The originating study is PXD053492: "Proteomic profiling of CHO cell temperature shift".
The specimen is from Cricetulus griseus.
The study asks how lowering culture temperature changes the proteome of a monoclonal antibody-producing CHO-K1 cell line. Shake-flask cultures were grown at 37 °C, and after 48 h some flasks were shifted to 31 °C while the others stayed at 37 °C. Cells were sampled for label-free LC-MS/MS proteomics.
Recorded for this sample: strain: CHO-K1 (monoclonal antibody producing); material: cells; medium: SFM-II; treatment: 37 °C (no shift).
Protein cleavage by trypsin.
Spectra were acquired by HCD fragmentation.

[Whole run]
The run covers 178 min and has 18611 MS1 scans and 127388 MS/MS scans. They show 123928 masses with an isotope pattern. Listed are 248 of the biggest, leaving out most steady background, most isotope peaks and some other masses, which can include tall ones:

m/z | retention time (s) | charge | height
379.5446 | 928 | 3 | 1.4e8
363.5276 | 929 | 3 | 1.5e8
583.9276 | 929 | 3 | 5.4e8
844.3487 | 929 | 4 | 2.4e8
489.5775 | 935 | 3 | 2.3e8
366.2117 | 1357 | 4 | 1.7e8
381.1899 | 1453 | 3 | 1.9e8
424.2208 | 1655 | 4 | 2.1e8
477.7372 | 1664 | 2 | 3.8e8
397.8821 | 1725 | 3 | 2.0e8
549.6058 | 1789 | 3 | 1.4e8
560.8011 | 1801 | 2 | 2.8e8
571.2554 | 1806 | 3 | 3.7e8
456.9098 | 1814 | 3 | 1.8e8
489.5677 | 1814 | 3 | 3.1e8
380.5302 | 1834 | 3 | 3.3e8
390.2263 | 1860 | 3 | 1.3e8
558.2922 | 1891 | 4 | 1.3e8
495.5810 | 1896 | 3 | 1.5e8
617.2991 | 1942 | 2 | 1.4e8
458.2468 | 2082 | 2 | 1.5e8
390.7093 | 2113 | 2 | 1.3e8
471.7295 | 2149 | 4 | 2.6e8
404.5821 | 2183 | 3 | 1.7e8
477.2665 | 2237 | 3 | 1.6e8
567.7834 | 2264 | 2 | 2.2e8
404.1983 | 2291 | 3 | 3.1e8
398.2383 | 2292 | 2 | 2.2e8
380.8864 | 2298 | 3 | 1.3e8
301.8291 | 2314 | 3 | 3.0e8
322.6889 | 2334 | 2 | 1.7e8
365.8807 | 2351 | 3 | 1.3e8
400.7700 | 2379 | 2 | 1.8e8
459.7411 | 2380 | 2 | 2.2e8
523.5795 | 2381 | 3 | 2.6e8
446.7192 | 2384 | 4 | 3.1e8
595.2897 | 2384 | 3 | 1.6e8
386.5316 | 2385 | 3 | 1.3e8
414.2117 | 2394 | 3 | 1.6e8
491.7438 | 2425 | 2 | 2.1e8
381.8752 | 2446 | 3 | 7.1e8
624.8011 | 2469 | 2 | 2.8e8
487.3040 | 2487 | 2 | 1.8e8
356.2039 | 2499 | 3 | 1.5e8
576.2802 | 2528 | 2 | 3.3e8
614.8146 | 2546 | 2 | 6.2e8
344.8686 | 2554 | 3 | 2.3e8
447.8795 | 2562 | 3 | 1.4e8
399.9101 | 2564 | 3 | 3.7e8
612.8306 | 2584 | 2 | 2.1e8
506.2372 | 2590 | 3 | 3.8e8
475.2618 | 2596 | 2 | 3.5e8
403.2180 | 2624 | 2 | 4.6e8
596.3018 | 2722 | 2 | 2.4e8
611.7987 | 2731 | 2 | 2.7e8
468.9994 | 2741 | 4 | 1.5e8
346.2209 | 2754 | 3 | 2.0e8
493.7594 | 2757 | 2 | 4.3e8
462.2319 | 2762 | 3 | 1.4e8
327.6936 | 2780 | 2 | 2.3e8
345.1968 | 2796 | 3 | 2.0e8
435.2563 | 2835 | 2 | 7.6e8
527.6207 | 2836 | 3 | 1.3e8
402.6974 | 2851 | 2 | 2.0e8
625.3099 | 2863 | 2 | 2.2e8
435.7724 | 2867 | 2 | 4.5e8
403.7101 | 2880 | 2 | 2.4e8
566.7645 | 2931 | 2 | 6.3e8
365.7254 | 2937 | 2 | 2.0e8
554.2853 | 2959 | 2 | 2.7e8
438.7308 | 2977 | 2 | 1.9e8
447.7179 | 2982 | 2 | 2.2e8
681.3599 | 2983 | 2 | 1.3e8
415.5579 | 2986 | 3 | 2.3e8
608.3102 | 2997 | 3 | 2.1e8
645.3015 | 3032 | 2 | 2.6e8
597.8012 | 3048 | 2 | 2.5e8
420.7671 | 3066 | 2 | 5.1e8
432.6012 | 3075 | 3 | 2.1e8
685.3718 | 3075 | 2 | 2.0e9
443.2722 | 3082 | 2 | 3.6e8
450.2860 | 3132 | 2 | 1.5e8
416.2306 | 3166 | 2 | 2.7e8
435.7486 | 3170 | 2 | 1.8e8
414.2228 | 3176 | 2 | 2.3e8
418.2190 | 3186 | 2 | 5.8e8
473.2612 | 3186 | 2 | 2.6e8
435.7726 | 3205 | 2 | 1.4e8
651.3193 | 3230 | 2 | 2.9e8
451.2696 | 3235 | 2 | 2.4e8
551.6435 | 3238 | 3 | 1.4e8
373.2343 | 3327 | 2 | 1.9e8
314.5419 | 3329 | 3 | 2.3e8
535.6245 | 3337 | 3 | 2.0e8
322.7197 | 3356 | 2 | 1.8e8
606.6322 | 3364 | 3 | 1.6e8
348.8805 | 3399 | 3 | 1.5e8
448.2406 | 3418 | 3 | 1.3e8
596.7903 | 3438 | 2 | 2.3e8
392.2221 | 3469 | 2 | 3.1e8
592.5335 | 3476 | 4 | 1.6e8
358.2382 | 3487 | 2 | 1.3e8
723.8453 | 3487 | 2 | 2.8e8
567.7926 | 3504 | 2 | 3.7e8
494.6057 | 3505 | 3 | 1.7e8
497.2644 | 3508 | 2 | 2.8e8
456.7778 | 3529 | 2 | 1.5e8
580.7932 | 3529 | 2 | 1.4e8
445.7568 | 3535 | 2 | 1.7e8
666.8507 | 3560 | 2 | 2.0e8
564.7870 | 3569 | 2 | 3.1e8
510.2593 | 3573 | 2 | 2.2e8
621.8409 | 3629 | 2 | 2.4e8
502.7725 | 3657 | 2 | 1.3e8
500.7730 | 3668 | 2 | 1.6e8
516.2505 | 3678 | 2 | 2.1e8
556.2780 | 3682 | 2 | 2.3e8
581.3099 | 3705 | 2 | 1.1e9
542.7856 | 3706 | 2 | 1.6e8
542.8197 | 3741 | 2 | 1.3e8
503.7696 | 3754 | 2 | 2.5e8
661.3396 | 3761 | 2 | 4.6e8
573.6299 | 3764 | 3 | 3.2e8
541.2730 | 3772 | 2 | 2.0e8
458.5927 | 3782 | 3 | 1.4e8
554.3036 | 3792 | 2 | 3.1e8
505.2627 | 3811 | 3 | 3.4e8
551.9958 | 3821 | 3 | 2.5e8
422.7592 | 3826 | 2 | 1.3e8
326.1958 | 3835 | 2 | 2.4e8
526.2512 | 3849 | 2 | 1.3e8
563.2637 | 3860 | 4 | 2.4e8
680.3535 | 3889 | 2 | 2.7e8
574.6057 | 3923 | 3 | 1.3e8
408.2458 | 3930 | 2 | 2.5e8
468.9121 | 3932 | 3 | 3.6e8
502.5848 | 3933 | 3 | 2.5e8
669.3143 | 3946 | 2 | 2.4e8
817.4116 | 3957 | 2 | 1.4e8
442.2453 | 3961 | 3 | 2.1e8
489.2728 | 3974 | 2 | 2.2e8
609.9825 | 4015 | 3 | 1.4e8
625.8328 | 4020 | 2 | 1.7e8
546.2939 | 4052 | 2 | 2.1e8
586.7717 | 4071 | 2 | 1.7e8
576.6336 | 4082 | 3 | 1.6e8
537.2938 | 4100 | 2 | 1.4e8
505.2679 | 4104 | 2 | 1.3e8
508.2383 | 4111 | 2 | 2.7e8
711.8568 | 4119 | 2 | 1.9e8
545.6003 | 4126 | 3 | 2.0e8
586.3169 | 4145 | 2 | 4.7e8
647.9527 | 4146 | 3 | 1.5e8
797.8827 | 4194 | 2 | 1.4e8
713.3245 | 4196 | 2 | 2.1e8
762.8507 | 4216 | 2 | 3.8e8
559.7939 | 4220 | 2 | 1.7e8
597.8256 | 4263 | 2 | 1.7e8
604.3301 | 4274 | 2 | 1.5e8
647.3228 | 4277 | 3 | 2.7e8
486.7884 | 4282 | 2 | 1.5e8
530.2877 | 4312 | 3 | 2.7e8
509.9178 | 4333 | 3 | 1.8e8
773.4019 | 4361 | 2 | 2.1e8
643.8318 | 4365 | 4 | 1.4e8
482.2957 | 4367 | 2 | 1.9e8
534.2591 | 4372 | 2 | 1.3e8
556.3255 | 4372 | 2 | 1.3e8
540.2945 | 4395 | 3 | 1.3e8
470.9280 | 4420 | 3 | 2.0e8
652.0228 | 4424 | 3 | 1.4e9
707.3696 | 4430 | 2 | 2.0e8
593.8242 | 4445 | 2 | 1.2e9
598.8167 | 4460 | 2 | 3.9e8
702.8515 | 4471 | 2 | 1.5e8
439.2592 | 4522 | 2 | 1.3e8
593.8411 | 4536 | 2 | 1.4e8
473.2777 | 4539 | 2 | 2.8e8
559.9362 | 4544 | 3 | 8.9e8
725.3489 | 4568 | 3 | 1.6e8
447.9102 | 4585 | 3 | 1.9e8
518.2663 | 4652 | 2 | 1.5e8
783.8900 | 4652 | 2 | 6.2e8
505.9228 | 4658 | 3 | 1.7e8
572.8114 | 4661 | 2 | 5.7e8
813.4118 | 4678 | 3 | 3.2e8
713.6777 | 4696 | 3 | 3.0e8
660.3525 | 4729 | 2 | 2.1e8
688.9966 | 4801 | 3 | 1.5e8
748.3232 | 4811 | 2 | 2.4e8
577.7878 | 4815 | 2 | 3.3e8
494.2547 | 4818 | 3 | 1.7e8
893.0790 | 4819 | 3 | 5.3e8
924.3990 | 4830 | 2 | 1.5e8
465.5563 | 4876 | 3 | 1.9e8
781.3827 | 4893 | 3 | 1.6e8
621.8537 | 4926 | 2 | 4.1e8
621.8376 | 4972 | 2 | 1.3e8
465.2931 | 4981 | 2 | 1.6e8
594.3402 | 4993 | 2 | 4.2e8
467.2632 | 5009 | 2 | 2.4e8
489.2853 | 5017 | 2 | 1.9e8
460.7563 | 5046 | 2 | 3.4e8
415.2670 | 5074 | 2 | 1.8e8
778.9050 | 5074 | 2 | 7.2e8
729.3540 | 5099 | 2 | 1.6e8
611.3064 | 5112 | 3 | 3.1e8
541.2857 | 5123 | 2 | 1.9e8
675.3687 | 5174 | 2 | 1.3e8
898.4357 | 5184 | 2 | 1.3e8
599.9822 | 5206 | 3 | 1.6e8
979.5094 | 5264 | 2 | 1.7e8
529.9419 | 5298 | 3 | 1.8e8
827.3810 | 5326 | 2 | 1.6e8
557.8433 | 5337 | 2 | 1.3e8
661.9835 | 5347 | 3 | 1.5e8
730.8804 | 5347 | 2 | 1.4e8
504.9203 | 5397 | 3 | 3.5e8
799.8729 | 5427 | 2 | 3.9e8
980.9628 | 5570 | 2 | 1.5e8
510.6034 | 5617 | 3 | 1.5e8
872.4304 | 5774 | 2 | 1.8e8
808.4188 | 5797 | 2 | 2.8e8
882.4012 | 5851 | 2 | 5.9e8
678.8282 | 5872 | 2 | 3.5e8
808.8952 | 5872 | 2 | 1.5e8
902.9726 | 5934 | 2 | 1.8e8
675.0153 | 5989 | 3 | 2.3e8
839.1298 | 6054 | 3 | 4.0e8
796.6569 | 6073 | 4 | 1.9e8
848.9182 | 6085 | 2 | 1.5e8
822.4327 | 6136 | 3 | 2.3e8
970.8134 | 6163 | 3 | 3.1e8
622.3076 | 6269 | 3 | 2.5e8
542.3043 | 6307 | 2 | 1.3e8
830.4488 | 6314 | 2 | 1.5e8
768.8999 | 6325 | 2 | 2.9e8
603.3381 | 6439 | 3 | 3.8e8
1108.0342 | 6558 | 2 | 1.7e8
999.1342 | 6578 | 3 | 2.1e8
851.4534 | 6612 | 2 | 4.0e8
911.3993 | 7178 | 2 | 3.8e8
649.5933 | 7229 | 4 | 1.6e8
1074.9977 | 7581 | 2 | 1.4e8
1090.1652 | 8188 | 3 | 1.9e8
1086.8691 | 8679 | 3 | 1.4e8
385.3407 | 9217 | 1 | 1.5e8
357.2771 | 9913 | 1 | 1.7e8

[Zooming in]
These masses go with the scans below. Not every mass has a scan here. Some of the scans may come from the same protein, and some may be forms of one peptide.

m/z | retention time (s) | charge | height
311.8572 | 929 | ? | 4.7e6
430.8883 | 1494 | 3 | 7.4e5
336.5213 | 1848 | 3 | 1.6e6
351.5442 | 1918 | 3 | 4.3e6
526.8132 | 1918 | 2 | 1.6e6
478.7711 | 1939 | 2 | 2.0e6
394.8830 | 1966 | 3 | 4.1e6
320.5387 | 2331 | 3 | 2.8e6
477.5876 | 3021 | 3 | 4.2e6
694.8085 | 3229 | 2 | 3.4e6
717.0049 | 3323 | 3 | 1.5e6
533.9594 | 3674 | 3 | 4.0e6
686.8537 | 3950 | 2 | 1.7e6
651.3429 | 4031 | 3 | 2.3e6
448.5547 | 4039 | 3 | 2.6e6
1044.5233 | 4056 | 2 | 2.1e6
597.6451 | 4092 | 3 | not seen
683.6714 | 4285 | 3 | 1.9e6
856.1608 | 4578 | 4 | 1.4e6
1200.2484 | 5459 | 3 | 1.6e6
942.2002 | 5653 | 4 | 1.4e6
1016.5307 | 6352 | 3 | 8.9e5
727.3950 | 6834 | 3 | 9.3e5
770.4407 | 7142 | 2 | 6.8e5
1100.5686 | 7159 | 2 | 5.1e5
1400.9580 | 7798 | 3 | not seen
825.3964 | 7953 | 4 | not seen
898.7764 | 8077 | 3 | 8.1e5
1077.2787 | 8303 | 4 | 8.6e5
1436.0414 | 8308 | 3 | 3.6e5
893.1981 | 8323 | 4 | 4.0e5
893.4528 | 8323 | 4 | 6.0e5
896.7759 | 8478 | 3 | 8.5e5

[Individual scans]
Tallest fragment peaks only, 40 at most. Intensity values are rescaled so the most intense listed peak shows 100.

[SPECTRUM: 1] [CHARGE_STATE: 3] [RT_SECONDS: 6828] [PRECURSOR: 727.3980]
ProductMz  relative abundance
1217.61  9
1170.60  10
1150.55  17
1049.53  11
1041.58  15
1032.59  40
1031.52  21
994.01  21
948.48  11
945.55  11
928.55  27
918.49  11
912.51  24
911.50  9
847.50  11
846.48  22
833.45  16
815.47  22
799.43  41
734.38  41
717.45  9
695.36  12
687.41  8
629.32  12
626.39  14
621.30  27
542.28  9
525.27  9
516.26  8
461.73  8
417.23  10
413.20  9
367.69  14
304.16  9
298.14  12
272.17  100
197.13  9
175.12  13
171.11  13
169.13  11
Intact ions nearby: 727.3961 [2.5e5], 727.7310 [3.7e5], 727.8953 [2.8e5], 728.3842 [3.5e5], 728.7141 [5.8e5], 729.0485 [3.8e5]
Shortlist:
1) HSEGPLIVDTVSVESLSALVK | 90%
Protein: Alanine--tRNA ligase (AARS, A0A8C2LLN4)
Labelled peaks: 717.45 [y7], 846.48 [y8], 945.55 [y9], 1032.59 [y10], 621.30 [b6], 734.38 [b7], 367.69 [b7(2+)], 833.45 [b8], 417.23 [b8(2+)], 948.48 [b9], 1049.53 [b10], 525.27 [b10(2+)], 928.55 [y9-17], 1031.52 [b10-18], 516.26 [b10-18(2+)], 1217.61 [b12-18]

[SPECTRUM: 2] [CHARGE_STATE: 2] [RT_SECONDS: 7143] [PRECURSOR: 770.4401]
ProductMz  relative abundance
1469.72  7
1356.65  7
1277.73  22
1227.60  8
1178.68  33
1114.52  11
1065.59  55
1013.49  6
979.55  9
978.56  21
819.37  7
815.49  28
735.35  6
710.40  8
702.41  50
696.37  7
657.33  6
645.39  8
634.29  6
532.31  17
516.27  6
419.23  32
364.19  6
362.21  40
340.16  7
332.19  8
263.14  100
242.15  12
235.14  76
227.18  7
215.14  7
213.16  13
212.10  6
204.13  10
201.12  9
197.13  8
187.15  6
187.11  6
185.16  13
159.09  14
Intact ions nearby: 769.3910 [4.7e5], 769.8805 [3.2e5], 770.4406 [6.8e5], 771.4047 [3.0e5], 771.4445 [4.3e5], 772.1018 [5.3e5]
Shortlist:
1) YVVLSYLGLLSQGK | 99%
Protein: Bcl-2-like protein 13 (Bcl2l13, G3HQ88)
Labelled peaks: 204.13 [y2], 332.19 [y3], 419.23 [y4], 532.31 [y5], 645.39 [y6], 702.41 [y7], 815.49 [y8], 978.56 [y9], 1065.59 [y10], 1178.68 [y11], 1277.73 [y12], 263.14 [b2], 362.21 [b3], 187.11 [y2-17], 235.14 [a2], 185.16 [internal-VL-28], 201.12 [internal-LS], 213.16 [internal-VL], 227.18 [internal-LL]

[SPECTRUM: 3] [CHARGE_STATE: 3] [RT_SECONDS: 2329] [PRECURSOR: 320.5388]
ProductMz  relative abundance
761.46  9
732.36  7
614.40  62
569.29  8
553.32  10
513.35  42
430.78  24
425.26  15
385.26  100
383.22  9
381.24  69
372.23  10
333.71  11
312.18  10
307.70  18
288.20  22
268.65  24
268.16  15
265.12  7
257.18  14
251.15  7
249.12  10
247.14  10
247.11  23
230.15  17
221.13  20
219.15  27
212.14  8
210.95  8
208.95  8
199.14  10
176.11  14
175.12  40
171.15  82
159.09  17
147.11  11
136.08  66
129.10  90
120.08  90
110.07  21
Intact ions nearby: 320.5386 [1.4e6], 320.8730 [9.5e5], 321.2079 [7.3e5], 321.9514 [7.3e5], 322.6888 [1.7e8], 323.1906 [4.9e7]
Shortlist:
1) VVFTKPIR | 99%
Protein: U5 small nuclear ribonucleoprotein TSSC4 (Tssc4, A0A9J7FSW6)
Labelled peaks: 175.12 [y1], 288.20 [y2], 385.26 [y3], 513.35 [y4], 257.18 [y4(2+)], 614.40 [y5], 307.70 [y5(2+)], 761.46 [y6], 381.24 [y6(2+)], 199.14 [b2], 372.23 [y6-18(2+)], 171.15 [a2], 212.14 [internal-TK-18], 219.15 [internal-VF-28], 221.13 [internal-FT-28], 230.15 [internal-TK], 247.14 [internal-VF], 249.12 [internal-FT], 120.08 [F immonium]

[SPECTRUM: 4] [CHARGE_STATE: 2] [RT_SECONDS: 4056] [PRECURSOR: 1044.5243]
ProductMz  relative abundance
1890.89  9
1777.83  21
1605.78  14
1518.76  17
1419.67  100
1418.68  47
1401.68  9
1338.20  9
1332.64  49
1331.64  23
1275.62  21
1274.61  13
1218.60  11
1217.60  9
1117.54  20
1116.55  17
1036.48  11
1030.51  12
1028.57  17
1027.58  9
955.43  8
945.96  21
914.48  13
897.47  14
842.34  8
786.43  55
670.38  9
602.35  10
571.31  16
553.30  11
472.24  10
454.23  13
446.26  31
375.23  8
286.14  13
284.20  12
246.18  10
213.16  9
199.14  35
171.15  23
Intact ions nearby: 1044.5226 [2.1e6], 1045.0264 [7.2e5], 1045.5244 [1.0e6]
Shortlist:
1) VVLGDSVSGGTSDQPSGVAEVK | 99%
Protein: Probable ATP-dependent RNA helicase DDX46 (I79_003884, G3H160)
Labelled peaks: 246.18 [y2], 375.23 [y3], 446.26 [y4], 602.35 [y6], 786.43 [y8], 1116.55 [y11], 1217.60 [y12], 1274.61 [y13], 1331.64 [y14], 1418.68 [y15], 199.14 [b2], 571.31 [b6], 670.38 [b7], 897.47 [y9-17], 553.30 [b6-18], 171.15 [a2], 213.16 [internal-VL], 286.14 [internal-LGD], 1218.60 [y12 isotope]

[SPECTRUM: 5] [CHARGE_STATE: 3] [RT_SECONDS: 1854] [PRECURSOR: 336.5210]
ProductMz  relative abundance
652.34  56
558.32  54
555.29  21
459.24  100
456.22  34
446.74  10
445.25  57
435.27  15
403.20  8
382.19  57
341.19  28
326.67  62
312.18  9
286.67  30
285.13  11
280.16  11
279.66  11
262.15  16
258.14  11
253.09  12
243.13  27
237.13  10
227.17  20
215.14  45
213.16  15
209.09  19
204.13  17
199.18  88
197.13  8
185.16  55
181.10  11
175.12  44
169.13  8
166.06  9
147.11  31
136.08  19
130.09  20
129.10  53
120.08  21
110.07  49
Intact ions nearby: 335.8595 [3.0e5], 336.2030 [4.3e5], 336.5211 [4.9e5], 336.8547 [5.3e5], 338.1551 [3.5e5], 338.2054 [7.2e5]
Shortlist:
1) LLEPVDHGK | 99%
Protein: Probable ATP-dependent RNA helicase DDX46 (I79_003884, G3H160)
Labelled peaks: 147.11 [y1], 204.13 [y2], 341.19 [y3], 456.22 [y4], 555.29 [y5], 652.34 [y6], 326.67 [y6(2+)], 227.17 [b2], 129.10 [y1-18], 130.09 [y1-17], 382.19 [y7-18(2+)], 199.18 [a2], 169.13 [internal-PV-28], 197.13 [internal-PV], 215.14 [internal-LE-28], 243.13 [internal-LE], 253.09 [internal-DH], 110.07 [H immonium]

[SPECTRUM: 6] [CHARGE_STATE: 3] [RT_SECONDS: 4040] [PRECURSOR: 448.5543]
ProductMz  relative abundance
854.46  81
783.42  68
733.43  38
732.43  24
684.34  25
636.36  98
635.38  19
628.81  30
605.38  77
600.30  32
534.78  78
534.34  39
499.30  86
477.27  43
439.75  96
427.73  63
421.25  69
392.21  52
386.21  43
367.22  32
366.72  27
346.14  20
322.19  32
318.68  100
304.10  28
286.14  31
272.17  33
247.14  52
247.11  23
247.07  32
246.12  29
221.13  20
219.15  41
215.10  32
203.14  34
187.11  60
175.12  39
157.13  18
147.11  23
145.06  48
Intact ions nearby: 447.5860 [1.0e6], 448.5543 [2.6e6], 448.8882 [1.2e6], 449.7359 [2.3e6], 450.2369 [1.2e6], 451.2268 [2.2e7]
Shortlist:
1) SGMDVAFHLNPR | 99%
Protein: Galectin (Lgals9, A0A9J7GD15)
Labelled peaks: 175.12 [y1], 272.17 [y2], 386.21 [y3], 499.30 [y4], 636.36 [y5], 318.68 [y5(2+)], 783.42 [y6], 392.21 [y6(2+)], 854.46 [y7], 427.73 [y7(2+)], 477.27 [y8(2+)], 534.78 [y9(2+)], 600.30 [y10(2+)], 628.81 [y11(2+)], 145.06 [b2], 187.11 [internal-DV-28], 215.10 [internal-DV], 247.07 [internal-MD], 286.14 [internal-DVA], 304.10 [internal-GMD], 346.14 [internal-MDV]

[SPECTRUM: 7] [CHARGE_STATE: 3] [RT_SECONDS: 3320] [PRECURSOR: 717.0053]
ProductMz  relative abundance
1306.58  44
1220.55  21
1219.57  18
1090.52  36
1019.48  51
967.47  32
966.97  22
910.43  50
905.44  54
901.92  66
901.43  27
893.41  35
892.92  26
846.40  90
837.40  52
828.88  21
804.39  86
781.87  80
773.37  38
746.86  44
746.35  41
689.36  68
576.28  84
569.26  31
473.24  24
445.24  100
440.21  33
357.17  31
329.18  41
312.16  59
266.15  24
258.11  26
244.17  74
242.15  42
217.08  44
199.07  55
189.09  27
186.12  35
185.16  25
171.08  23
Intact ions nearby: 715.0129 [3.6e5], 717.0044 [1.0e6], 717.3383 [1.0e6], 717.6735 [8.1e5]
Shortlist:
1) ESLQEAGKSEANTDLMGGSPK | 99%
Protein: Monocarboxylate transporter 1 (Slc16a1, G3IDS7)
Labelled peaks: 244.17 [y2], 445.24 [y5], 576.28 [y6], 689.36 [y7], 804.39 [y8], 905.44 [y9], 1019.48 [y10], 1090.52 [y11], 1219.57 [y12], 1306.58 [y13], 746.35 [y15(2+)], 781.87 [y16(2+)], 846.40 [y17(2+)], 910.43 [y18(2+)], 966.97 [y19(2+)], 217.08 [b2], 773.37 [y16-17(2+)], 837.40 [y17-18(2+)], 901.43 [y18-18(2+)], 901.92 [y18-17(2+)], 199.07 [b2-18], 312.16 [b3-18], 440.21 [b4-18], 569.26 [b5-18], 189.09 [a2], 186.12 [internal-GK], 242.15 [internal-LQ], 258.11 [internal-QE], 746.86 [y15(2+) isotope], 967.47 [y19(2+) isotope]

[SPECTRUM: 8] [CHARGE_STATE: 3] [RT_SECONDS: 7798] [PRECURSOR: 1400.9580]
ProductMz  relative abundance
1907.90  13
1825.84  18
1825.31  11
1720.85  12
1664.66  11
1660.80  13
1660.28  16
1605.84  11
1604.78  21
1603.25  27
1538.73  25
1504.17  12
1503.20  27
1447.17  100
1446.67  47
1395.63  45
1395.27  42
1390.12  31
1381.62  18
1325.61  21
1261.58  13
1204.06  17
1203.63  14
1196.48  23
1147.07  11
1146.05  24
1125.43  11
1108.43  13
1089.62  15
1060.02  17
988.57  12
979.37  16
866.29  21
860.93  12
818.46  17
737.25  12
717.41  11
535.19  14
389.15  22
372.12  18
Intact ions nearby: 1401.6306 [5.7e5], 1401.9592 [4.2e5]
Shortlist:
1) QMEYSDELEAIIEEDDGDGGWVDTYHNTGITGLTEAVK | 90%
Protein: Ubiquitin-like-conjugating enzyme ATG3 (Atg3, G3H088)
Labelled peaks: 717.41 [y7], 818.46 [y8], 988.57 [y10], 1089.62 [y11], 1060.02 [y20(2+)], 1146.05 [y22(2+)], 1325.61 [y25(2+)], 1390.12 [y26(2+)], 1446.67 [y27(2+)], 1503.20 [y28(2+)], 1538.73 [y29(2+)], 1603.25 [y30(2+)], 1825.31 [y34(2+)], 389.15 [b3], 1125.43 [b9], 1196.48 [b10], 1381.62 [y26-17(2+)], 372.12 [b3-17], 535.19 [b4-17], 737.25 [b6-17], 866.29 [b7-17], 979.37 [b8-17], 1108.43 [b9-17], 1395.27 [precursor-17(3+)], 1447.17 [y27(2+) isotope]

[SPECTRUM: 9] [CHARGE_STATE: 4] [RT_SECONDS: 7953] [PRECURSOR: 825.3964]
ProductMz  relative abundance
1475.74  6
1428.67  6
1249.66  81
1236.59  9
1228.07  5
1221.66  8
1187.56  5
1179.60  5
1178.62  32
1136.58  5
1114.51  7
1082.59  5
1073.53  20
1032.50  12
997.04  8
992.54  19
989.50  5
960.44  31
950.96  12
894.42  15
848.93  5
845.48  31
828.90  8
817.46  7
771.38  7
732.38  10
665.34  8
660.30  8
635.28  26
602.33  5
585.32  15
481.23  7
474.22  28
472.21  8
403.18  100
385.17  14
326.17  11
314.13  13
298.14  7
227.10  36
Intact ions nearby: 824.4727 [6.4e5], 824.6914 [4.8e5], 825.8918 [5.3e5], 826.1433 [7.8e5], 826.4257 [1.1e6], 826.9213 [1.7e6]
Shortlist: not identified

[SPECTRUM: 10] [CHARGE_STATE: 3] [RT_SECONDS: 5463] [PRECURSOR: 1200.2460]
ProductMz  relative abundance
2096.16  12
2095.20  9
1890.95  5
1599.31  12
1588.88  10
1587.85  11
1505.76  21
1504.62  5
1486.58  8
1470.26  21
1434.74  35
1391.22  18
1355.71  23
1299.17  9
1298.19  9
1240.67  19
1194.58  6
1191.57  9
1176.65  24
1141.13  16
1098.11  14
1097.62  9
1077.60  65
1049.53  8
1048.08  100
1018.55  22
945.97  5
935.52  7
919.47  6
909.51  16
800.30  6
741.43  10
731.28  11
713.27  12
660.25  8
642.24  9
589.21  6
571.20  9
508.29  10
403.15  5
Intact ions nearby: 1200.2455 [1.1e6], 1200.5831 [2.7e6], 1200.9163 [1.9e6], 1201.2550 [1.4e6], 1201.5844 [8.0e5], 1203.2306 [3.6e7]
Shortlist:
1) SEGEGEAASADDGAASVPGAGPKPWQVPAPAPEVQIR | 90%
Protein: BRISC and BRCA1-A complex member 1 (Babam1, A0A8C2M8E3)
Labelled peaks: 741.43 [y6], 909.51 [y8], 1077.60 [y10], 1587.85 [y14], 935.52 [y17(2+)], 1048.08 [y20(2+)], 1097.62 [y21(2+)], 1141.13 [y22(2+)], 1240.67 [y25(2+)], 1298.19 [y26(2+)], 1355.71 [y27(2+)], 1391.22 [y28(2+)], 1434.74 [y29(2+)], 1470.26 [y30(2+)], 1505.76 [y31(2+)], 403.15 [b4], 589.21 [b6], 660.25 [b7], 731.28 [b8], 1504.62 [b17], 571.20 [b6-18], 642.24 [b7-18], 713.27 [b8-18], 800.30 [b9-18], 1486.58 [b17-18], 1194.58 [precursor-17(3+)], 508.29 [internal-PGAGPK]

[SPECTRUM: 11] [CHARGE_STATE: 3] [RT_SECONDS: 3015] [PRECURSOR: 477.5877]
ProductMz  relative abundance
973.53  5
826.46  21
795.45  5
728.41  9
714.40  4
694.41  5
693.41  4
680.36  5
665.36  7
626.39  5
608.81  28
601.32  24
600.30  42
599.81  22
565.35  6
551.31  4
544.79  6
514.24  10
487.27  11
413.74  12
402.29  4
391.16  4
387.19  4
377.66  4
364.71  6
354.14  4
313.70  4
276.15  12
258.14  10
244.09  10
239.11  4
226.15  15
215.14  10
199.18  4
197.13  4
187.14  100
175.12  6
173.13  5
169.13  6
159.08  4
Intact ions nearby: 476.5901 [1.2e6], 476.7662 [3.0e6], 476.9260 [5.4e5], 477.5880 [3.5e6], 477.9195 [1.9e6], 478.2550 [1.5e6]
Shortlist:
1) TIQDFPKPVEEK | 99%
Protein: Ubiquinol-cytochrome-c reductase complex assembly factor 1 isoform X3 (LOC100754679, A0A9J7G822)
Labelled peaks: 276.15 [y2], 601.32 [y5], 826.46 [y7], 413.74 [y7(2+)], 973.53 [y8], 487.27 [y8(2+)], 544.79 [y9(2+)], 608.81 [y10(2+)], 665.36 [y11(2+)], 215.14 [b2], 258.14 [y2-18], 387.19 [y3-18], 599.81 [y10-18(2+)], 600.30 [y10-17(2+)], 197.13 [b2-18], 187.14 [a2], 226.15 [internal-PK], 244.09 [internal-QD], 391.16 [internal-QDF], 551.31 [internal-PKPVE], 680.36 [internal-PKPVEE]

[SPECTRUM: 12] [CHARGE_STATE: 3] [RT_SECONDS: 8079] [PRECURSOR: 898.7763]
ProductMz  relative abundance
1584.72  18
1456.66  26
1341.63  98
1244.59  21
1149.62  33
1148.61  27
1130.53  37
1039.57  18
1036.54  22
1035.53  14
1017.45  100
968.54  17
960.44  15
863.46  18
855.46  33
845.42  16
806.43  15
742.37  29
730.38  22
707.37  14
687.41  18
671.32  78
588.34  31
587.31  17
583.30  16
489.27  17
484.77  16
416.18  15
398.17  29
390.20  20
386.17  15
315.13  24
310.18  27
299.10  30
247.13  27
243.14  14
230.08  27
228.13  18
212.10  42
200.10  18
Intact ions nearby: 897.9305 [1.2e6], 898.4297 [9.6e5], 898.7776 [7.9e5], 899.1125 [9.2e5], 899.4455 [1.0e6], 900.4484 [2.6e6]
Shortlist:
1) NDSVVQVLLAAGADPNLGDDFSSVYK | 99%
Protein: Mitochondrial disaggregase (I79_021501, G3ICU8)
Labelled peaks: 310.18 [y2], 583.30 [y5], 730.38 [y6], 845.42 [y7], 960.44 [y8], 1017.45 [y9], 1130.53 [y10], 1244.59 [y11], 1341.63 [y12], 671.32 [y12(2+)], 1456.66 [y13], 1584.72 [y15], 230.08 [b2], 416.18 [b4], 742.37 [b7], 855.46 [b8], 968.54 [b9], 1039.57 [b10], 299.10 [b3-18], 398.17 [b4-18], 1149.62 [b12-18], 200.10 [internal-AAG], 212.10 [internal-PN], 228.13 [internal-VQ], 315.13 [internal-AGAD]

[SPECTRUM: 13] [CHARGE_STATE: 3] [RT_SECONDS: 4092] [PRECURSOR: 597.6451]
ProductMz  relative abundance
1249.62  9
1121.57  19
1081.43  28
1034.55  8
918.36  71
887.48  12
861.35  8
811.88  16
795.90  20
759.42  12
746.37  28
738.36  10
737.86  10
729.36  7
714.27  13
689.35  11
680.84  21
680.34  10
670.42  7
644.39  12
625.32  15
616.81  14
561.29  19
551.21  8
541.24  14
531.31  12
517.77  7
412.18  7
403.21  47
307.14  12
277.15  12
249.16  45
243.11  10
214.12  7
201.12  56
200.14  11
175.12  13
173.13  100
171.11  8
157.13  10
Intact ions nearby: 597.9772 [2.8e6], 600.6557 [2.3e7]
Shortlist:
1) SLVNQQSFQDIKPMR | 99%
Protein: Ras-related protein Rap-2 (Rap2b, G3HL97)
Labelled peaks: 175.12 [y1], 403.21 [y3], 531.31 [y4], 644.39 [y5], 759.42 [y6], 887.48 [y7], 1034.55 [y8], 517.77 [y8(2+)], 1121.57 [y9], 561.29 [y9(2+)], 625.32 [y10(2+)], 689.35 [y11(2+)], 746.37 [y12(2+)], 795.90 [y13(2+)], 201.12 [b2], 616.81 [y10-17(2+)], 680.34 [y11-18(2+)], 680.84 [y11-17(2+)], 737.86 [y12-17(2+)], 173.13 [a2], 214.12 [internal-VN], 243.11 [internal-NQ], 738.36 [y12-17(2+) isotope]

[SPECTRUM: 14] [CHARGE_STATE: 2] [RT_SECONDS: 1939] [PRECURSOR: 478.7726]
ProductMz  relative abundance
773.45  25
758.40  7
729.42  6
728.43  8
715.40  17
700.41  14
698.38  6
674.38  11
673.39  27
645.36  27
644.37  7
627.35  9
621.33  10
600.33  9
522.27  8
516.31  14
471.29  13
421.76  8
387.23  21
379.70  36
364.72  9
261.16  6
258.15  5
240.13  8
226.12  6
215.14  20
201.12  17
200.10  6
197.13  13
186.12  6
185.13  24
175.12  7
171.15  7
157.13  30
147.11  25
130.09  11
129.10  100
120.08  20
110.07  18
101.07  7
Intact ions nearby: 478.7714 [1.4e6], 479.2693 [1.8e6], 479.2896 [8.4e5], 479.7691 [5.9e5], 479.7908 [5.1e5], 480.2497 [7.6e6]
Shortlist:
1) DLKEPLNK | 98%
Protein: Bcl-2-like protein 13 (Bcl2l13, G3HQ88)
Labelled peaks: 147.11 [y1], 261.16 [y2], 471.29 [y4], 600.33 [y5], 728.43 [y6], 364.72 [y6(2+)], 129.10 [y1-18], 130.09 [y1-17], 201.12 [a2]

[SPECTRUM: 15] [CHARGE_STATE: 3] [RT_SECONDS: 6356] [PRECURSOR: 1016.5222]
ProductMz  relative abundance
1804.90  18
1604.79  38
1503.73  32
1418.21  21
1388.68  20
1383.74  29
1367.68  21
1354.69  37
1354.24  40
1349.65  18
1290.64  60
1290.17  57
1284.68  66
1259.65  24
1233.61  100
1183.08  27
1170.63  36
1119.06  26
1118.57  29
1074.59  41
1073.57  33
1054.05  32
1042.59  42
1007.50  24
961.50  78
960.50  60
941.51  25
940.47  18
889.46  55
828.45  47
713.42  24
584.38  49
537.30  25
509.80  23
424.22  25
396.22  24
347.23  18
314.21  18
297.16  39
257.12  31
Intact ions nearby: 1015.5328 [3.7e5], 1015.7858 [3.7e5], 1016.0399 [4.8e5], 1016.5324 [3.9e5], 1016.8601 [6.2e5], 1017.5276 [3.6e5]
Shortlist:
1) VLQQLTEEAALDEASGFNIPVEPAPRPR | 90%
Protein: Abscission/NoCut checkpoint regulator (Zfyve19, G3HYR7)
Labelled peaks: 509.80 [y9(2+)], 1054.05 [y20(2+)], 1118.57 [y21(2+)], 1183.08 [y22(2+)], 1233.61 [y23(2+)], 1290.17 [y24(2+)], 1418.21 [y26(2+)], 941.51 [b8]
Probably mixed in: QQAILYNFSSTNPAQVNGATIDEPVQLK, 3+, precursor 1016.19. Ions: 257.12 [b2], 584.38 [y5], 713.42 [y6], 828.45 [y7], 1170.63 [y11], 1284.68 [y12], 1383.74 [y13]

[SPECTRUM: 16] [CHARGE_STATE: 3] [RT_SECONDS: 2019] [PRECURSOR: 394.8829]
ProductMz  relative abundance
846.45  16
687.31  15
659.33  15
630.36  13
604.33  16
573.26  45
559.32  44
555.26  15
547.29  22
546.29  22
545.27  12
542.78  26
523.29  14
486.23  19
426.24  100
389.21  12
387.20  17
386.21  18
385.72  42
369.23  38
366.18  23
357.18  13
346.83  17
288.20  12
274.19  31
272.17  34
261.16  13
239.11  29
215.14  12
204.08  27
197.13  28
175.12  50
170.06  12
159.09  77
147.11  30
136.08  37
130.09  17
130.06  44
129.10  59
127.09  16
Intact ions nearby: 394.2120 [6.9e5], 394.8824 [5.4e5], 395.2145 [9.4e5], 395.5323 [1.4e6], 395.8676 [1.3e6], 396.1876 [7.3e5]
Shortlist:
1) RTTGFPPGPPR | 99%
Protein: Vitamin D 25-hydroxylase (I79_013772, G3HSE1)
Labelled peaks: 175.12 [y1], 272.17 [y2], 369.23 [y3], 426.24 [y4], 523.29 [y5], 389.21 [precursor-17(3+)]

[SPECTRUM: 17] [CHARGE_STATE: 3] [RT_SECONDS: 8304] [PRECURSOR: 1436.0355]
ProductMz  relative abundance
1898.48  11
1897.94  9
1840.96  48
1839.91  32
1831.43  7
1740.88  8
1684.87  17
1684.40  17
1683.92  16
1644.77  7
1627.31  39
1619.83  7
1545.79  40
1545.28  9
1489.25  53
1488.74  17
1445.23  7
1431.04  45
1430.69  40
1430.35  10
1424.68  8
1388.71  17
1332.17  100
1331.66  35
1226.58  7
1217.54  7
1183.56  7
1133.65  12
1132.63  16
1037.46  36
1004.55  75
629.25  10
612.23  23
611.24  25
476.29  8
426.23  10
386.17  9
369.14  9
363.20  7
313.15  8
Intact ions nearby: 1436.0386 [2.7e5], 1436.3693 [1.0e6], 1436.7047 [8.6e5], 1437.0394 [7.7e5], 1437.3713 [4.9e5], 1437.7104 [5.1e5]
Shortlist:
1) QQEQDPTNLYISNLPLSMDEQELENMLKPFGQVISTR | 90%
Protein: RNA-binding motif, single-stranded-interacting protein 1 isoform X1 (Rbms1, A0A9J7G6P3)
Labelled peaks: 363.20 [y3], 476.29 [y4], 1004.55 [y9], 1132.63 [y10], 1619.83 [y14], 1226.58 [y21(2+)], 1331.66 [y23(2+)], 1445.23 [y25(2+)], 1488.74 [y26(2+)], 1545.28 [y27(2+)], 386.17 [b3], 629.25 [b5], 1217.54 [b10], 1644.77 [b14], 369.14 [b3-17], 611.24 [b5-18], 612.23 [b5-17], 1037.46 [b9-17], 1430.35 [precursor-17(3+)], 313.15 [internal-PTN], 426.23 [internal-PTNL], 1332.17 [y23(2+) isotope], 1430.69 [precursor-17(3+) isotope], 1489.25 [y26(2+) isotope]

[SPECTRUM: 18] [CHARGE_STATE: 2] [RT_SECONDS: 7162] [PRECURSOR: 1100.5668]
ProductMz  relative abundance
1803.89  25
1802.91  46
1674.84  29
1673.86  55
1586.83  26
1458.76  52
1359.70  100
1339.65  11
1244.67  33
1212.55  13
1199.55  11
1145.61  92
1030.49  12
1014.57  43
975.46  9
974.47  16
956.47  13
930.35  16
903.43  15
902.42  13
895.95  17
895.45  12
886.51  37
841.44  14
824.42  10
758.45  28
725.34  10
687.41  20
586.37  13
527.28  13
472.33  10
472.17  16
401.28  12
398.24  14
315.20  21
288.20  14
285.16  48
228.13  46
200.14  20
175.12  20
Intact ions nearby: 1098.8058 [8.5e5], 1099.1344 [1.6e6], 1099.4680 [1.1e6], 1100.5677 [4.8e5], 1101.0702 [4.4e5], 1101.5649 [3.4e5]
Shortlist:
1) NLGIESQVDVMQQATNAILR | 99%
Protein: a variant or close relative of Probable ATP-dependent RNA helicase DDX46 (I79_003884, G3H160)
Labelled peaks: 175.12 [y1], 288.20 [y2], 401.28 [y3], 472.33 [y4], 586.37 [y5], 687.41 [y6], 758.45 [y7], 886.51 [y8], 1014.57 [y9], 1145.61 [y10], 1244.67 [y11], 1359.70 [y12], 1458.76 [y13], 1586.83 [y14], 1673.86 [y15], 1802.91 [y16], 228.13 [b2], 285.16 [b3], 398.24 [b4], 527.28 [b5], 841.44 [b8], 956.47 [b9], 725.34 [b7-17], 824.42 [b8-17], 200.14 [a2]

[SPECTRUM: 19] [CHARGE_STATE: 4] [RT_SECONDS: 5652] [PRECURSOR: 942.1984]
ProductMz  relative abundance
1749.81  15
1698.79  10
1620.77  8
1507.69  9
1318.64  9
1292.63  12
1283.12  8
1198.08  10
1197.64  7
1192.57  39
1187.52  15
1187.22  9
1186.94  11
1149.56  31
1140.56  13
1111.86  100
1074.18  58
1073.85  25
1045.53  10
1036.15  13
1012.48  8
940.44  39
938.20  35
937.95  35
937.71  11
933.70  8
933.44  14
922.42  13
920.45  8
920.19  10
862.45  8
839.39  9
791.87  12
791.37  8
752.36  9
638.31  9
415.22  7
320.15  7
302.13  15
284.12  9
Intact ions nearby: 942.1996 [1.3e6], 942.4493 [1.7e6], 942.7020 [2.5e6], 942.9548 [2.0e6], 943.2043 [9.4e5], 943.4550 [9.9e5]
Shortlist: no reliable match

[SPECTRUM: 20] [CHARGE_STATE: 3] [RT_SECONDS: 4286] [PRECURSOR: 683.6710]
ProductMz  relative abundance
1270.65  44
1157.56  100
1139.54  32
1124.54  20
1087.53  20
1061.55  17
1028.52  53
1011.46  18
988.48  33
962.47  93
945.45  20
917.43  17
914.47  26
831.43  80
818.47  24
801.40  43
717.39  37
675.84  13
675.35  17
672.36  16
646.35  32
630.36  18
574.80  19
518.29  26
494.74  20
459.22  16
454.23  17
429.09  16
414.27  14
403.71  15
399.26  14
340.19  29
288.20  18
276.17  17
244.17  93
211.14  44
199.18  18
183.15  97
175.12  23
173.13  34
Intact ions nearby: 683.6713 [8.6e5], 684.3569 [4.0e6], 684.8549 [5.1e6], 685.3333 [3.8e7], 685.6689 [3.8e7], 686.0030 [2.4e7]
Shortlist:
1) FKTPEDAQAVMNAQTEIR | 99%
Protein: La-related protein 7 (Larp7, A0A061IM88)
Labelled peaks: 175.12 [y1], 288.20 [y2], 518.29 [y4], 646.35 [y5], 717.39 [y6], 831.43 [y7], 962.47 [y8], 1061.55 [y9], 276.17 [b2], 917.43 [b8], 459.22 [b8(2+)], 988.48 [b9], 494.74 [b9(2+)], 1087.53 [b10], 945.45 [y8-17]

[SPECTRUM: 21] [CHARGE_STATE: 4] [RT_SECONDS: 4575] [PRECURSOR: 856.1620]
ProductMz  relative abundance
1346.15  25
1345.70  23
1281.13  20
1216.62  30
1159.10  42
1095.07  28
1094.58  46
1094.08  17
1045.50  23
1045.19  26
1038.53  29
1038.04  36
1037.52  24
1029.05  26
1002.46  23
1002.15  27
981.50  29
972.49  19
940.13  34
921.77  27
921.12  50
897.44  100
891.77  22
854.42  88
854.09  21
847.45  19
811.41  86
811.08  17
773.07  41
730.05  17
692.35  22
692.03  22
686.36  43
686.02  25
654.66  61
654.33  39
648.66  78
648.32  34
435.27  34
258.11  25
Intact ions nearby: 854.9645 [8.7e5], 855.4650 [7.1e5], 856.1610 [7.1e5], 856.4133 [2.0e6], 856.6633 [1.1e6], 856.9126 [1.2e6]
Shortlist:
1) LLAHPLQRPC[+57.0215]QTHASYSLLEDEEAGEGEATV | 60%
Protein: BRISC and BRCA1-A complex member 1 (Babam1, A0A8C2M8E3), if the peptide is right
Labelled peaks: 435.27 [b4], 654.33 [b17(3+)], 1037.52 [b18(2+)], 692.03 [b18(3+)], 1094.08 [b19(2+)], 811.08 [b21(3+)], 854.09 [b22(3+)], 847.45 [b15-17(2+)], 972.49 [b17-17(2+)], 654.66 [b17(3+) isotope]

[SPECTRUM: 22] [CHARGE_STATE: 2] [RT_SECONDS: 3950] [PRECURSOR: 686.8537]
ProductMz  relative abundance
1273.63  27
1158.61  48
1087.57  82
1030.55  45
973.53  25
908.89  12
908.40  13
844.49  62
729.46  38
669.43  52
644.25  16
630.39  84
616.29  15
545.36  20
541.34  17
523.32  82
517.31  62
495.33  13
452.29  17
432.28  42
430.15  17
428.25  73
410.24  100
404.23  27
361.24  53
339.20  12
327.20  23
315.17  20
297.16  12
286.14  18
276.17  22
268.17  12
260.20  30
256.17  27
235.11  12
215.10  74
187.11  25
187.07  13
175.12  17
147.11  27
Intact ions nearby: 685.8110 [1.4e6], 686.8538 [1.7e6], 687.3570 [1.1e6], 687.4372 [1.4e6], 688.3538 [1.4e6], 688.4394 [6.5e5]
Shortlist:
1) VDAGGEDVILQTR | 99%
Protein: Ubiquitin-like-conjugating enzyme ATG3 (Atg3, G3H088)
Labelled peaks: 175.12 [y1], 276.17 [y2], 404.23 [y3], 517.31 [y4], 630.39 [y5], 729.46 [y6], 844.49 [y7], 973.53 [y8], 1030.55 [y9], 1087.57 [y10], 1158.61 [y11], 1273.63 [y12], 215.10 [b2], 286.14 [b3], 644.25 [b7], 187.11 [a2], 187.07 [internal-DA]

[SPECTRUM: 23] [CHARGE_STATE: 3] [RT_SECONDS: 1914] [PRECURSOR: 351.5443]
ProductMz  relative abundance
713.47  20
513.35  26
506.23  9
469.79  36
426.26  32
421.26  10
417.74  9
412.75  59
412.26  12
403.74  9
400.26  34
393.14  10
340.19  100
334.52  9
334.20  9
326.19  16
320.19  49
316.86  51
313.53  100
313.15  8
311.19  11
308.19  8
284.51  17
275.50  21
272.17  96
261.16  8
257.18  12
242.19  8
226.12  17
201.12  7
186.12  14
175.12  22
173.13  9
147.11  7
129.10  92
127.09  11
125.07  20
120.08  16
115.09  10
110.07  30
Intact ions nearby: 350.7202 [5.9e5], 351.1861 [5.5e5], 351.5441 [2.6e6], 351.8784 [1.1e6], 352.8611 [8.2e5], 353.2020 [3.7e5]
Shortlist:
1) NPQSILKPR | 99%
Protein: Ubiquinol-cytochrome-c reductase complex assembly factor 1 isoform X3 (LOC100754679, A0A9J7G822)
Labelled peaks: 175.12 [y1], 272.17 [y2], 400.26 [y3], 513.35 [y4], 257.18 [y4(2+)], 713.47 [y6], 421.26 [y7(2+)], 469.79 [y8(2+)], 313.53 [y8(3+)], 412.26 [y7-18(2+)], 412.75 [y7-17(2+)], 313.15 [internal-PQS]

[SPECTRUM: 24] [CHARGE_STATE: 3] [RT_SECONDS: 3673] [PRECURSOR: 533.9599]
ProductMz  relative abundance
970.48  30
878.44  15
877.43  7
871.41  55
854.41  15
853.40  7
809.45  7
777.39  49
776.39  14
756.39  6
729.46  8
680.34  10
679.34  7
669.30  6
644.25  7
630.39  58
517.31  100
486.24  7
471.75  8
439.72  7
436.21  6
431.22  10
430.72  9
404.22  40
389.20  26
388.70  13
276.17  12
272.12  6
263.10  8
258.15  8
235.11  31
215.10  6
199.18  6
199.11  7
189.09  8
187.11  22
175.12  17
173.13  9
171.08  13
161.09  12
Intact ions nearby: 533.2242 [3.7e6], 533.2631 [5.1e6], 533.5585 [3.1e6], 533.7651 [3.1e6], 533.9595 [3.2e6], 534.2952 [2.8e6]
Compared with scan 22, the neutral mass is about 227.17 Da heavier. Shared peaks include that scan's y1, y2, y3, y4, y5 and y6. Moved by the same mass: scan 22's b7 to 871.41 (b9 here).
Shortlist:
1) VKVDAGGEDVILQTR | 99%
Protein: Ubiquitin-like-conjugating enzyme ATG3 (Atg3, G3H088)
Labelled peaks: 175.12 [y1], 276.17 [y2], 404.22 [y3], 517.31 [y4], 630.39 [y5], 729.46 [y6], 756.39 [b8], 871.41 [b9], 436.21 [b9(2+)], 970.48 [b10], 853.40 [b9-18], 187.11 [internal-VD-28], 215.10 [internal-VD]

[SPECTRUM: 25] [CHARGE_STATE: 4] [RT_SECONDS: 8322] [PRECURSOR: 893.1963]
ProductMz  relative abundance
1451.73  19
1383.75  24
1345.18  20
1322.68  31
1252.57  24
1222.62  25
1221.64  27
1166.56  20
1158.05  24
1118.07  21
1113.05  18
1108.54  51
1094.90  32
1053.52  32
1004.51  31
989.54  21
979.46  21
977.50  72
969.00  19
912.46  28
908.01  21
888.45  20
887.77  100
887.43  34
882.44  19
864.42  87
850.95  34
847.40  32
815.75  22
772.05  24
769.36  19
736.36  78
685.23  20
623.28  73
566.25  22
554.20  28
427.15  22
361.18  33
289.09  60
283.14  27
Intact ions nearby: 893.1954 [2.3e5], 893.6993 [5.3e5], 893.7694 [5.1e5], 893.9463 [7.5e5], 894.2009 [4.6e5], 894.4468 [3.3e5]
Shortlist:
1) QC[+57.0215]PNAVVLFDEVDKAHPDVLTIMLQLFDEGR | 90%
Protein: Mitochondrial disaggregase (I79_021501, G3ICU8)
Labelled peaks: 361.18 [y3], 623.28 [y5], 736.36 [y6], 864.42 [y7], 977.50 [y8], 1108.54 [y9], 1221.64 [y10], 1322.68 [y11], 289.09 [b2], 769.36 [b7], 882.44 [b8], 847.40 [y7-17], 969.00 [y17-18(2+)], 554.20 [b5-17], 1166.56 [b21-17(2+)], 1222.62 [b22-18(2+)], 1345.18 [b24-17(2+)], 283.14 [internal-PNA]

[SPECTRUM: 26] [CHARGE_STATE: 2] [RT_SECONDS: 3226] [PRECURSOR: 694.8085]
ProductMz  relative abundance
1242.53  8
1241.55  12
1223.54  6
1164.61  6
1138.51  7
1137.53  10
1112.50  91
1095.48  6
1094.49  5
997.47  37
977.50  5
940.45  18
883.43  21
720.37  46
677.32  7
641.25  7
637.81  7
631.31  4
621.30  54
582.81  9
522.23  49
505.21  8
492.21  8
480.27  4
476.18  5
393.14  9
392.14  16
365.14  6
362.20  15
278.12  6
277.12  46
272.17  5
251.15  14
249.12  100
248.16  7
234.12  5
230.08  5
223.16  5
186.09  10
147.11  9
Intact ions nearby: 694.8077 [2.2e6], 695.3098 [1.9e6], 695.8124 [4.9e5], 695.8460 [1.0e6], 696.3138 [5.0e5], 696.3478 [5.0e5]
Shortlist:
1) FEDGGYVVC[+57.0215]NTK | 99%
Protein: Galectin (Lgals9, A0A9J7GD15)
Labelled peaks: 147.11 [y1], 248.16 [y2], 362.20 [y3], 522.23 [y4], 621.30 [y5], 720.37 [y6], 883.43 [y7], 940.45 [y8], 997.47 [y9], 1112.50 [y10], 1241.55 [y11], 277.12 [b2], 392.14 [b3], 505.21 [y4-17], 1094.49 [y10-18], 1095.48 [y10-17], 1223.54 [y11-18], 249.12 [a2], 230.08 [internal-DGG], 393.14 [internal-DGGY]

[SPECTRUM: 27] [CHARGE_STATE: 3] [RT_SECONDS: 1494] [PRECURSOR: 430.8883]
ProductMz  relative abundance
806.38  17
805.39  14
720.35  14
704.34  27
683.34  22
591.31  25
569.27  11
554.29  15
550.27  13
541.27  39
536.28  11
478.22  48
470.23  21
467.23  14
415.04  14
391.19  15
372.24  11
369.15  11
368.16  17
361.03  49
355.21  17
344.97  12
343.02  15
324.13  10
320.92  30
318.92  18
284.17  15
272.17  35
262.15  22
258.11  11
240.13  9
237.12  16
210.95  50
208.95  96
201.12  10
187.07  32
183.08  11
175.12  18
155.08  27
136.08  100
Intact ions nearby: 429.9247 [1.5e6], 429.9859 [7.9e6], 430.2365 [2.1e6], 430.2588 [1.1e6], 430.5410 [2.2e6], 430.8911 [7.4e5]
Shortlist:
1) TVNGVWRSESR | 75%
Protein: Genetic suppressor element 1 isoform X1 (Gse1, A0A8C2LNG0), if the peptide is right
Labelled peaks: 175.12 [y1], 262.15 [y2], 391.19 [y3], 478.22 [y4], 201.12 [b2], 550.27 [b10-17(2+)]
Probably mixed in: QAGEVTYADAHK, 3+, precursor 430.54. Ions: 284.17 [y2], 355.21 [y3], 470.23 [y4], 541.27 [y5], 704.34 [y6], 805.39 [y7]

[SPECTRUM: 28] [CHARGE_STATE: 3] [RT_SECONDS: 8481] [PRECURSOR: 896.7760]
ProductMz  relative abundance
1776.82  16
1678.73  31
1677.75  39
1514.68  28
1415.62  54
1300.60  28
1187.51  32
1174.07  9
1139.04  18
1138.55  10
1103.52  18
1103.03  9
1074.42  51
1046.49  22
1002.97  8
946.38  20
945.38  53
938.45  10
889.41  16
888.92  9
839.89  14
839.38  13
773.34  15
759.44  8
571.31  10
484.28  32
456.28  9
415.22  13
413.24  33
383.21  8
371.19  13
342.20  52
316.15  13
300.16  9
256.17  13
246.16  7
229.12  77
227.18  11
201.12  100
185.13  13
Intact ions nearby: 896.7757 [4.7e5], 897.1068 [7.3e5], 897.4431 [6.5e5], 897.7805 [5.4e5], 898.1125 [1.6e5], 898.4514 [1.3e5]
Shortlist:
1) DILAALSEVVYVDLLEGDTEC[+57.0215]HAR | 99%
Protein: La-related protein 7 (Larp7, A0A061IM88)
Labelled peaks: 246.16 [y2], 383.21 [y3], 773.34 [y6], 945.38 [y8], 1074.42 [y9], 1187.51 [y10], 1300.60 [y11], 1415.62 [y12], 1514.68 [y13], 1677.75 [y14], 839.38 [y14(2+)], 1776.82 [y15], 888.92 [y15(2+)], 938.45 [y16(2+)], 1002.97 [y17(2+)], 1046.49 [y18(2+)], 1103.03 [y19(2+)], 1138.55 [y20(2+)], 1174.07 [y21(2+)], 229.12 [b2], 342.20 [b3], 413.24 [b4], 484.28 [b5], 201.12 [a2], 456.28 [a5], 185.13 [internal-LA], 227.18 [internal-IL], 256.17 [internal-LAA], 300.16 [internal-LEG], 316.15 [internal-SEV], 415.22 [internal-SEVV], 839.89 [y14(2+) isotope], 889.41 [y15(2+) isotope], 1139.04 [y20(2+) isotope]

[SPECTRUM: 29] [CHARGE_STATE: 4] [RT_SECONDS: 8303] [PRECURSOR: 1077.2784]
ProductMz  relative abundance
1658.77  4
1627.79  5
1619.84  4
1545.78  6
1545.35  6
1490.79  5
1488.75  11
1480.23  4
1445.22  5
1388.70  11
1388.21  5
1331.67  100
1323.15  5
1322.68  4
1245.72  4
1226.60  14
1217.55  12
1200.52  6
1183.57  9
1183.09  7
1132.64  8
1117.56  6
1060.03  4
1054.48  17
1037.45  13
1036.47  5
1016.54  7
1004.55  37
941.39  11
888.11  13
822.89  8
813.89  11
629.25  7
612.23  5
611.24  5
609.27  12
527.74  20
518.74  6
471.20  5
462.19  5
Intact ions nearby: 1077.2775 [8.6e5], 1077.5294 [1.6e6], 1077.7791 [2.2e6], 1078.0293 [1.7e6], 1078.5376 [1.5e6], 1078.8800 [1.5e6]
The same neutral mass as scan 17, at another charge and at about the same time. The peaks in common include scan 17's b10, y9, y10, y14, y21(2+), y23(2+), y25(2+) and y26(2+).
Shortlist:
1) QQEQDPTNLYISNLPLSMDEQELENMLKPFGQVISTR | 90%
Protein: RNA-binding motif, single-stranded-interacting protein 1 isoform X1 (Rbms1, A0A9J7G6P3)
Labelled peaks: 1004.55 [y9], 1132.64 [y10], 1245.72 [y11], 1490.79 [y13], 1619.84 [y14], 1060.03 [y18(2+)], 1117.56 [y19(2+)], 1183.09 [y20(2+)], 1226.60 [y21(2+)], 1331.67 [y23(2+)], 888.11 [y23(3+)], 1388.21 [y24(2+)], 1445.22 [y25(2+)], 1488.75 [y26(2+)], 629.25 [b5], 941.39 [b8], 1054.48 [b9], 1217.55 [b10], 1322.68 [y23-18(2+)], 1323.15 [y23-17(2+)], 1480.23 [y26-17(2+)], 611.24 [b5-18], 612.23 [b5-17], 1036.47 [b9-18], 1037.45 [b9-17], 1200.52 [b10-17], 1388.70 [y24(2+) isotope]

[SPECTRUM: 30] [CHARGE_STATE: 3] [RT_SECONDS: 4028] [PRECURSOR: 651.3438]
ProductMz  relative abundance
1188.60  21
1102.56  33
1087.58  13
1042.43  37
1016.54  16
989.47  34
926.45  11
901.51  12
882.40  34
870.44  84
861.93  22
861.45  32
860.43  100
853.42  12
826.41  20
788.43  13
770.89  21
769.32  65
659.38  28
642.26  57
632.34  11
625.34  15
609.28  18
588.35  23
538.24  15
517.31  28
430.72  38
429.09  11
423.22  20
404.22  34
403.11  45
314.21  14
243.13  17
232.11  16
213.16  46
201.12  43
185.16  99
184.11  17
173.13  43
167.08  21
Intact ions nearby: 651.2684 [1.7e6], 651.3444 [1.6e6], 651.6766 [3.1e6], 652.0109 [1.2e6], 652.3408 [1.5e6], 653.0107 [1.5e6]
Shortlist:
1) VIAQGTGHTADLEAALGTAR | 99%
Protein: Alanine--tRNA ligase (AARS, A0A8C2LLN4)
Labelled peaks: 404.22 [y4], 517.31 [y5], 588.35 [y6], 659.38 [y7], 788.43 [y8], 901.51 [y9], 1016.54 [y10], 1087.58 [y11], 1188.60 [y12], 770.89 [y16(2+)], 870.44 [y18(2+)], 213.16 [b2], 826.41 [y17-17(2+)], 861.93 [y18-17(2+)], 185.16 [a2], 243.13 [internal-LE]
Probably mixed in: QMC[+57.0215]IC[+57.0215]ADFEK, 2+, precursor 651.27. Ions: 423.22 [y3], 609.28 [y5], 769.32 [y6], 882.40 [y7], 1042.43 [y8]

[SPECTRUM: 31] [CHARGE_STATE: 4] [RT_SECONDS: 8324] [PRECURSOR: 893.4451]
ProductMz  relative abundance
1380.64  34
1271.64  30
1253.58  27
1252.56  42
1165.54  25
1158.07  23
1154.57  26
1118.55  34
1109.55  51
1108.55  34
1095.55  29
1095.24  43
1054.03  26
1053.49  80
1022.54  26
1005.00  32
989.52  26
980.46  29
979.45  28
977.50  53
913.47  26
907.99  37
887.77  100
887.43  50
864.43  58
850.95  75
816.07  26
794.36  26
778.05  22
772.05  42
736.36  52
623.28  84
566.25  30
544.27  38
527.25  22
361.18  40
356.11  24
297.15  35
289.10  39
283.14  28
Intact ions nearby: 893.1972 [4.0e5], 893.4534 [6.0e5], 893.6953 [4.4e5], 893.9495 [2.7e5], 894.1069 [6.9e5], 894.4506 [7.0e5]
Shortlist:
1) QC[+57.0215]PNAVVLFDEVDKAHPDVLTIMLQLFDEGR via the M+1 peak | 30%
2) QC[+57.0215]PN[+0.9840]AVVLFDEVDKAHPDVLTIMLQLFDEGR | 30%
A deamidated peptide is hard to tell from a heavier isotope of the unmodified one.
Protein: Mitochondrial disaggregase (I79_021501, G3ICU8), if the peptide is right
Labelled peaks, assuming the first: 361.18 [y3], 623.28 [y5], 736.36 [y6], 864.43 [y7], 977.50 [y8], 1108.55 [y9], 289.10 [b2], 283.14 [internal-PNA], 1109.55 [y9 isotope]

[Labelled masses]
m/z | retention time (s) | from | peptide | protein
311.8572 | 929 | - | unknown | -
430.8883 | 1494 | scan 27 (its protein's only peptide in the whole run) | TVNGVWRSESR (uncertain) | Gse1, if the peptide is right (rests on one peptide)
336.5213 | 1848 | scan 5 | LLEPVDHGK | Probable ATP-dependent RNA helicase DDX46 (G3H160)
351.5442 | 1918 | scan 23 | NPQSILKPR | Ubiquinol-cytochrome-c reductase complex assembly factor 1 isoform X3 (A0A9J7G822)
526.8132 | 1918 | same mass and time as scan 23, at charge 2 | NPQSILKPR | Ubiquinol-cytochrome-c reductase complex assembly factor 1 isoform X3 (A0A9J7G822)
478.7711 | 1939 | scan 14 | DLKEPLNK | Bcl2l13
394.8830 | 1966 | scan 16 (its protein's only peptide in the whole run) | RTTGFPPGPPR | Vitamin D 25-hydroxylase (G3HSE1) (rests on one peptide)
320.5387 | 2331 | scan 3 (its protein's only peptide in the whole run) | VVFTKPIR | Tssc4 (rests on one peptide)
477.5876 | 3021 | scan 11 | TIQDFPKPVEEK | Ubiquinol-cytochrome-c reductase complex assembly factor 1 isoform X3 (A0A9J7G822)
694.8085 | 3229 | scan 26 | FEDGGYVVC[+57.0215]NTK | Lgals9
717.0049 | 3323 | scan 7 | ESLQEAGKSEANTDLMGGSPK | Slc16a1
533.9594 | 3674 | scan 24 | VKVDAGGEDVILQTR | Atg3
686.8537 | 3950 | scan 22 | VDAGGEDVILQTR | Atg3
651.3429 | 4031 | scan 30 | VIAQGTGHTADLEAALGTAR | AARS
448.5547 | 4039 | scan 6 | SGMDVAFHLNPR | Lgals9
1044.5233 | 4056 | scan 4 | VVLGDSVSGGTSDQPSGVAEVK | Probable ATP-dependent RNA helicase DDX46 (G3H160)
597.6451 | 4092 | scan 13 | SLVNQQSFQDIKPMR | Rap2b
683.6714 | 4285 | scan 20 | FKTPEDAQAVMNAQTEIR | Larp7
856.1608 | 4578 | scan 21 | LLAHPLQRPC[+57.0215]QTHASYSLLEDEEAGEGEATV (uncertain) | Babam1, if the peptide is right
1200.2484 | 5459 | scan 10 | SEGEGEAASADDGAASVPGAGPKPWQVPAPAPEVQIR | Babam1
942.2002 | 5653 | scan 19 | unknown | -
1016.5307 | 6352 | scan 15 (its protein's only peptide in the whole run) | VLQQLTEEAALDEASGFNIPVEPAPRPR | Zfyve19 (rests on one peptide)
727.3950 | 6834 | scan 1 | HSEGPLIVDTVSVESLSALVK | AARS
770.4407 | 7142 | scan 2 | YVVLSYLGLLSQGK | Bcl2l13
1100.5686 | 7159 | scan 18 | NLGIESQVDVMQQATNAILR | a variant or close relative of Probable ATP-dependent RNA helicase DDX46 (G3H160)
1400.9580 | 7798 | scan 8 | QMEYSDELEAIIEEDDGDGGWVDTYHNTGITGLTEAVK | Atg3
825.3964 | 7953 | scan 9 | unknown | -
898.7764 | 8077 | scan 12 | NDSVVQVLLAAGADPNLGDDFSSVYK | Mitochondrial disaggregase (G3ICU8)
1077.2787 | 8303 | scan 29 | QQEQDPTNLYISNLPLSMDEQELENMLKPFGQVISTR | Rbms1
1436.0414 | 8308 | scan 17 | QQEQDPTNLYISNLPLSMDEQELENMLKPFGQVISTR | Rbms1
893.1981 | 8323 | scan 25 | QC[+57.0215]PNAVVLFDEVDKAHPDVLTIMLQLFDEGR | Mitochondrial disaggregase (G3ICU8)
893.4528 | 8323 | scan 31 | QC[+57.0215]PNAVVLFDEVDKAHPDVLTIMLQLFDEGR via the M+1 peak (only a guess) | Mitochondrial disaggregase (G3ICU8), if the peptide is right
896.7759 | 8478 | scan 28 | DILAALSEVVYVDLLEGDTEC[+57.0215]HAR | Larp7

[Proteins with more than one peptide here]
- Scans 1 and 30: 2 peptides of Alanine--tRNA ligase (AARS, A0A8C2LLN4). These scans cover residues 873-893 and 954-973 of its 980 residues.
- Scans 2 and 14: 2 peptides of Bcl-2-like protein 13 (Bcl2l13, G3HQ88). These scans cover residues 17-30 and 111-118 of its 433 residues.
- Scans 4, 5 and 18: 3 peptides of Probable ATP-dependent RNA helicase DDX46 (I79_003884, G3H160) or of its close relatives.
- Scans 6 and 26: 2 peptides of Galectin (Lgals9, A0A9J7GD15). These scans cover residues 65-76 and 257-268 of its 352 residues.
- Scans 8, 22 and 24: 3 peptides of Ubiquitin-like-conjugating enzyme ATG3 (Atg3, G3H088). These scans cover residues 87-124 and 184-198 of its 314 residues.
- Scans 11 and 23: 2 peptides of Ubiquinol-cytochrome-c reductase complex assembly factor 1 isoform X3 (LOC100754679, A0A9J7G822). These scans cover residues 100-111 and 304-312 of its 321 residues.
- Scans 12 and 25: 2 peptides of Mitochondrial disaggregase (I79_021501, G3ICU8). These scans cover residues 178-203 and 414-444 of its 676 residues. Scan 31 may belong here too.
- Scans 20 and 28: 2 peptides of La-related protein 7 (Larp7, A0A061IM88). These scans cover residues 470-511 of its 579 residues.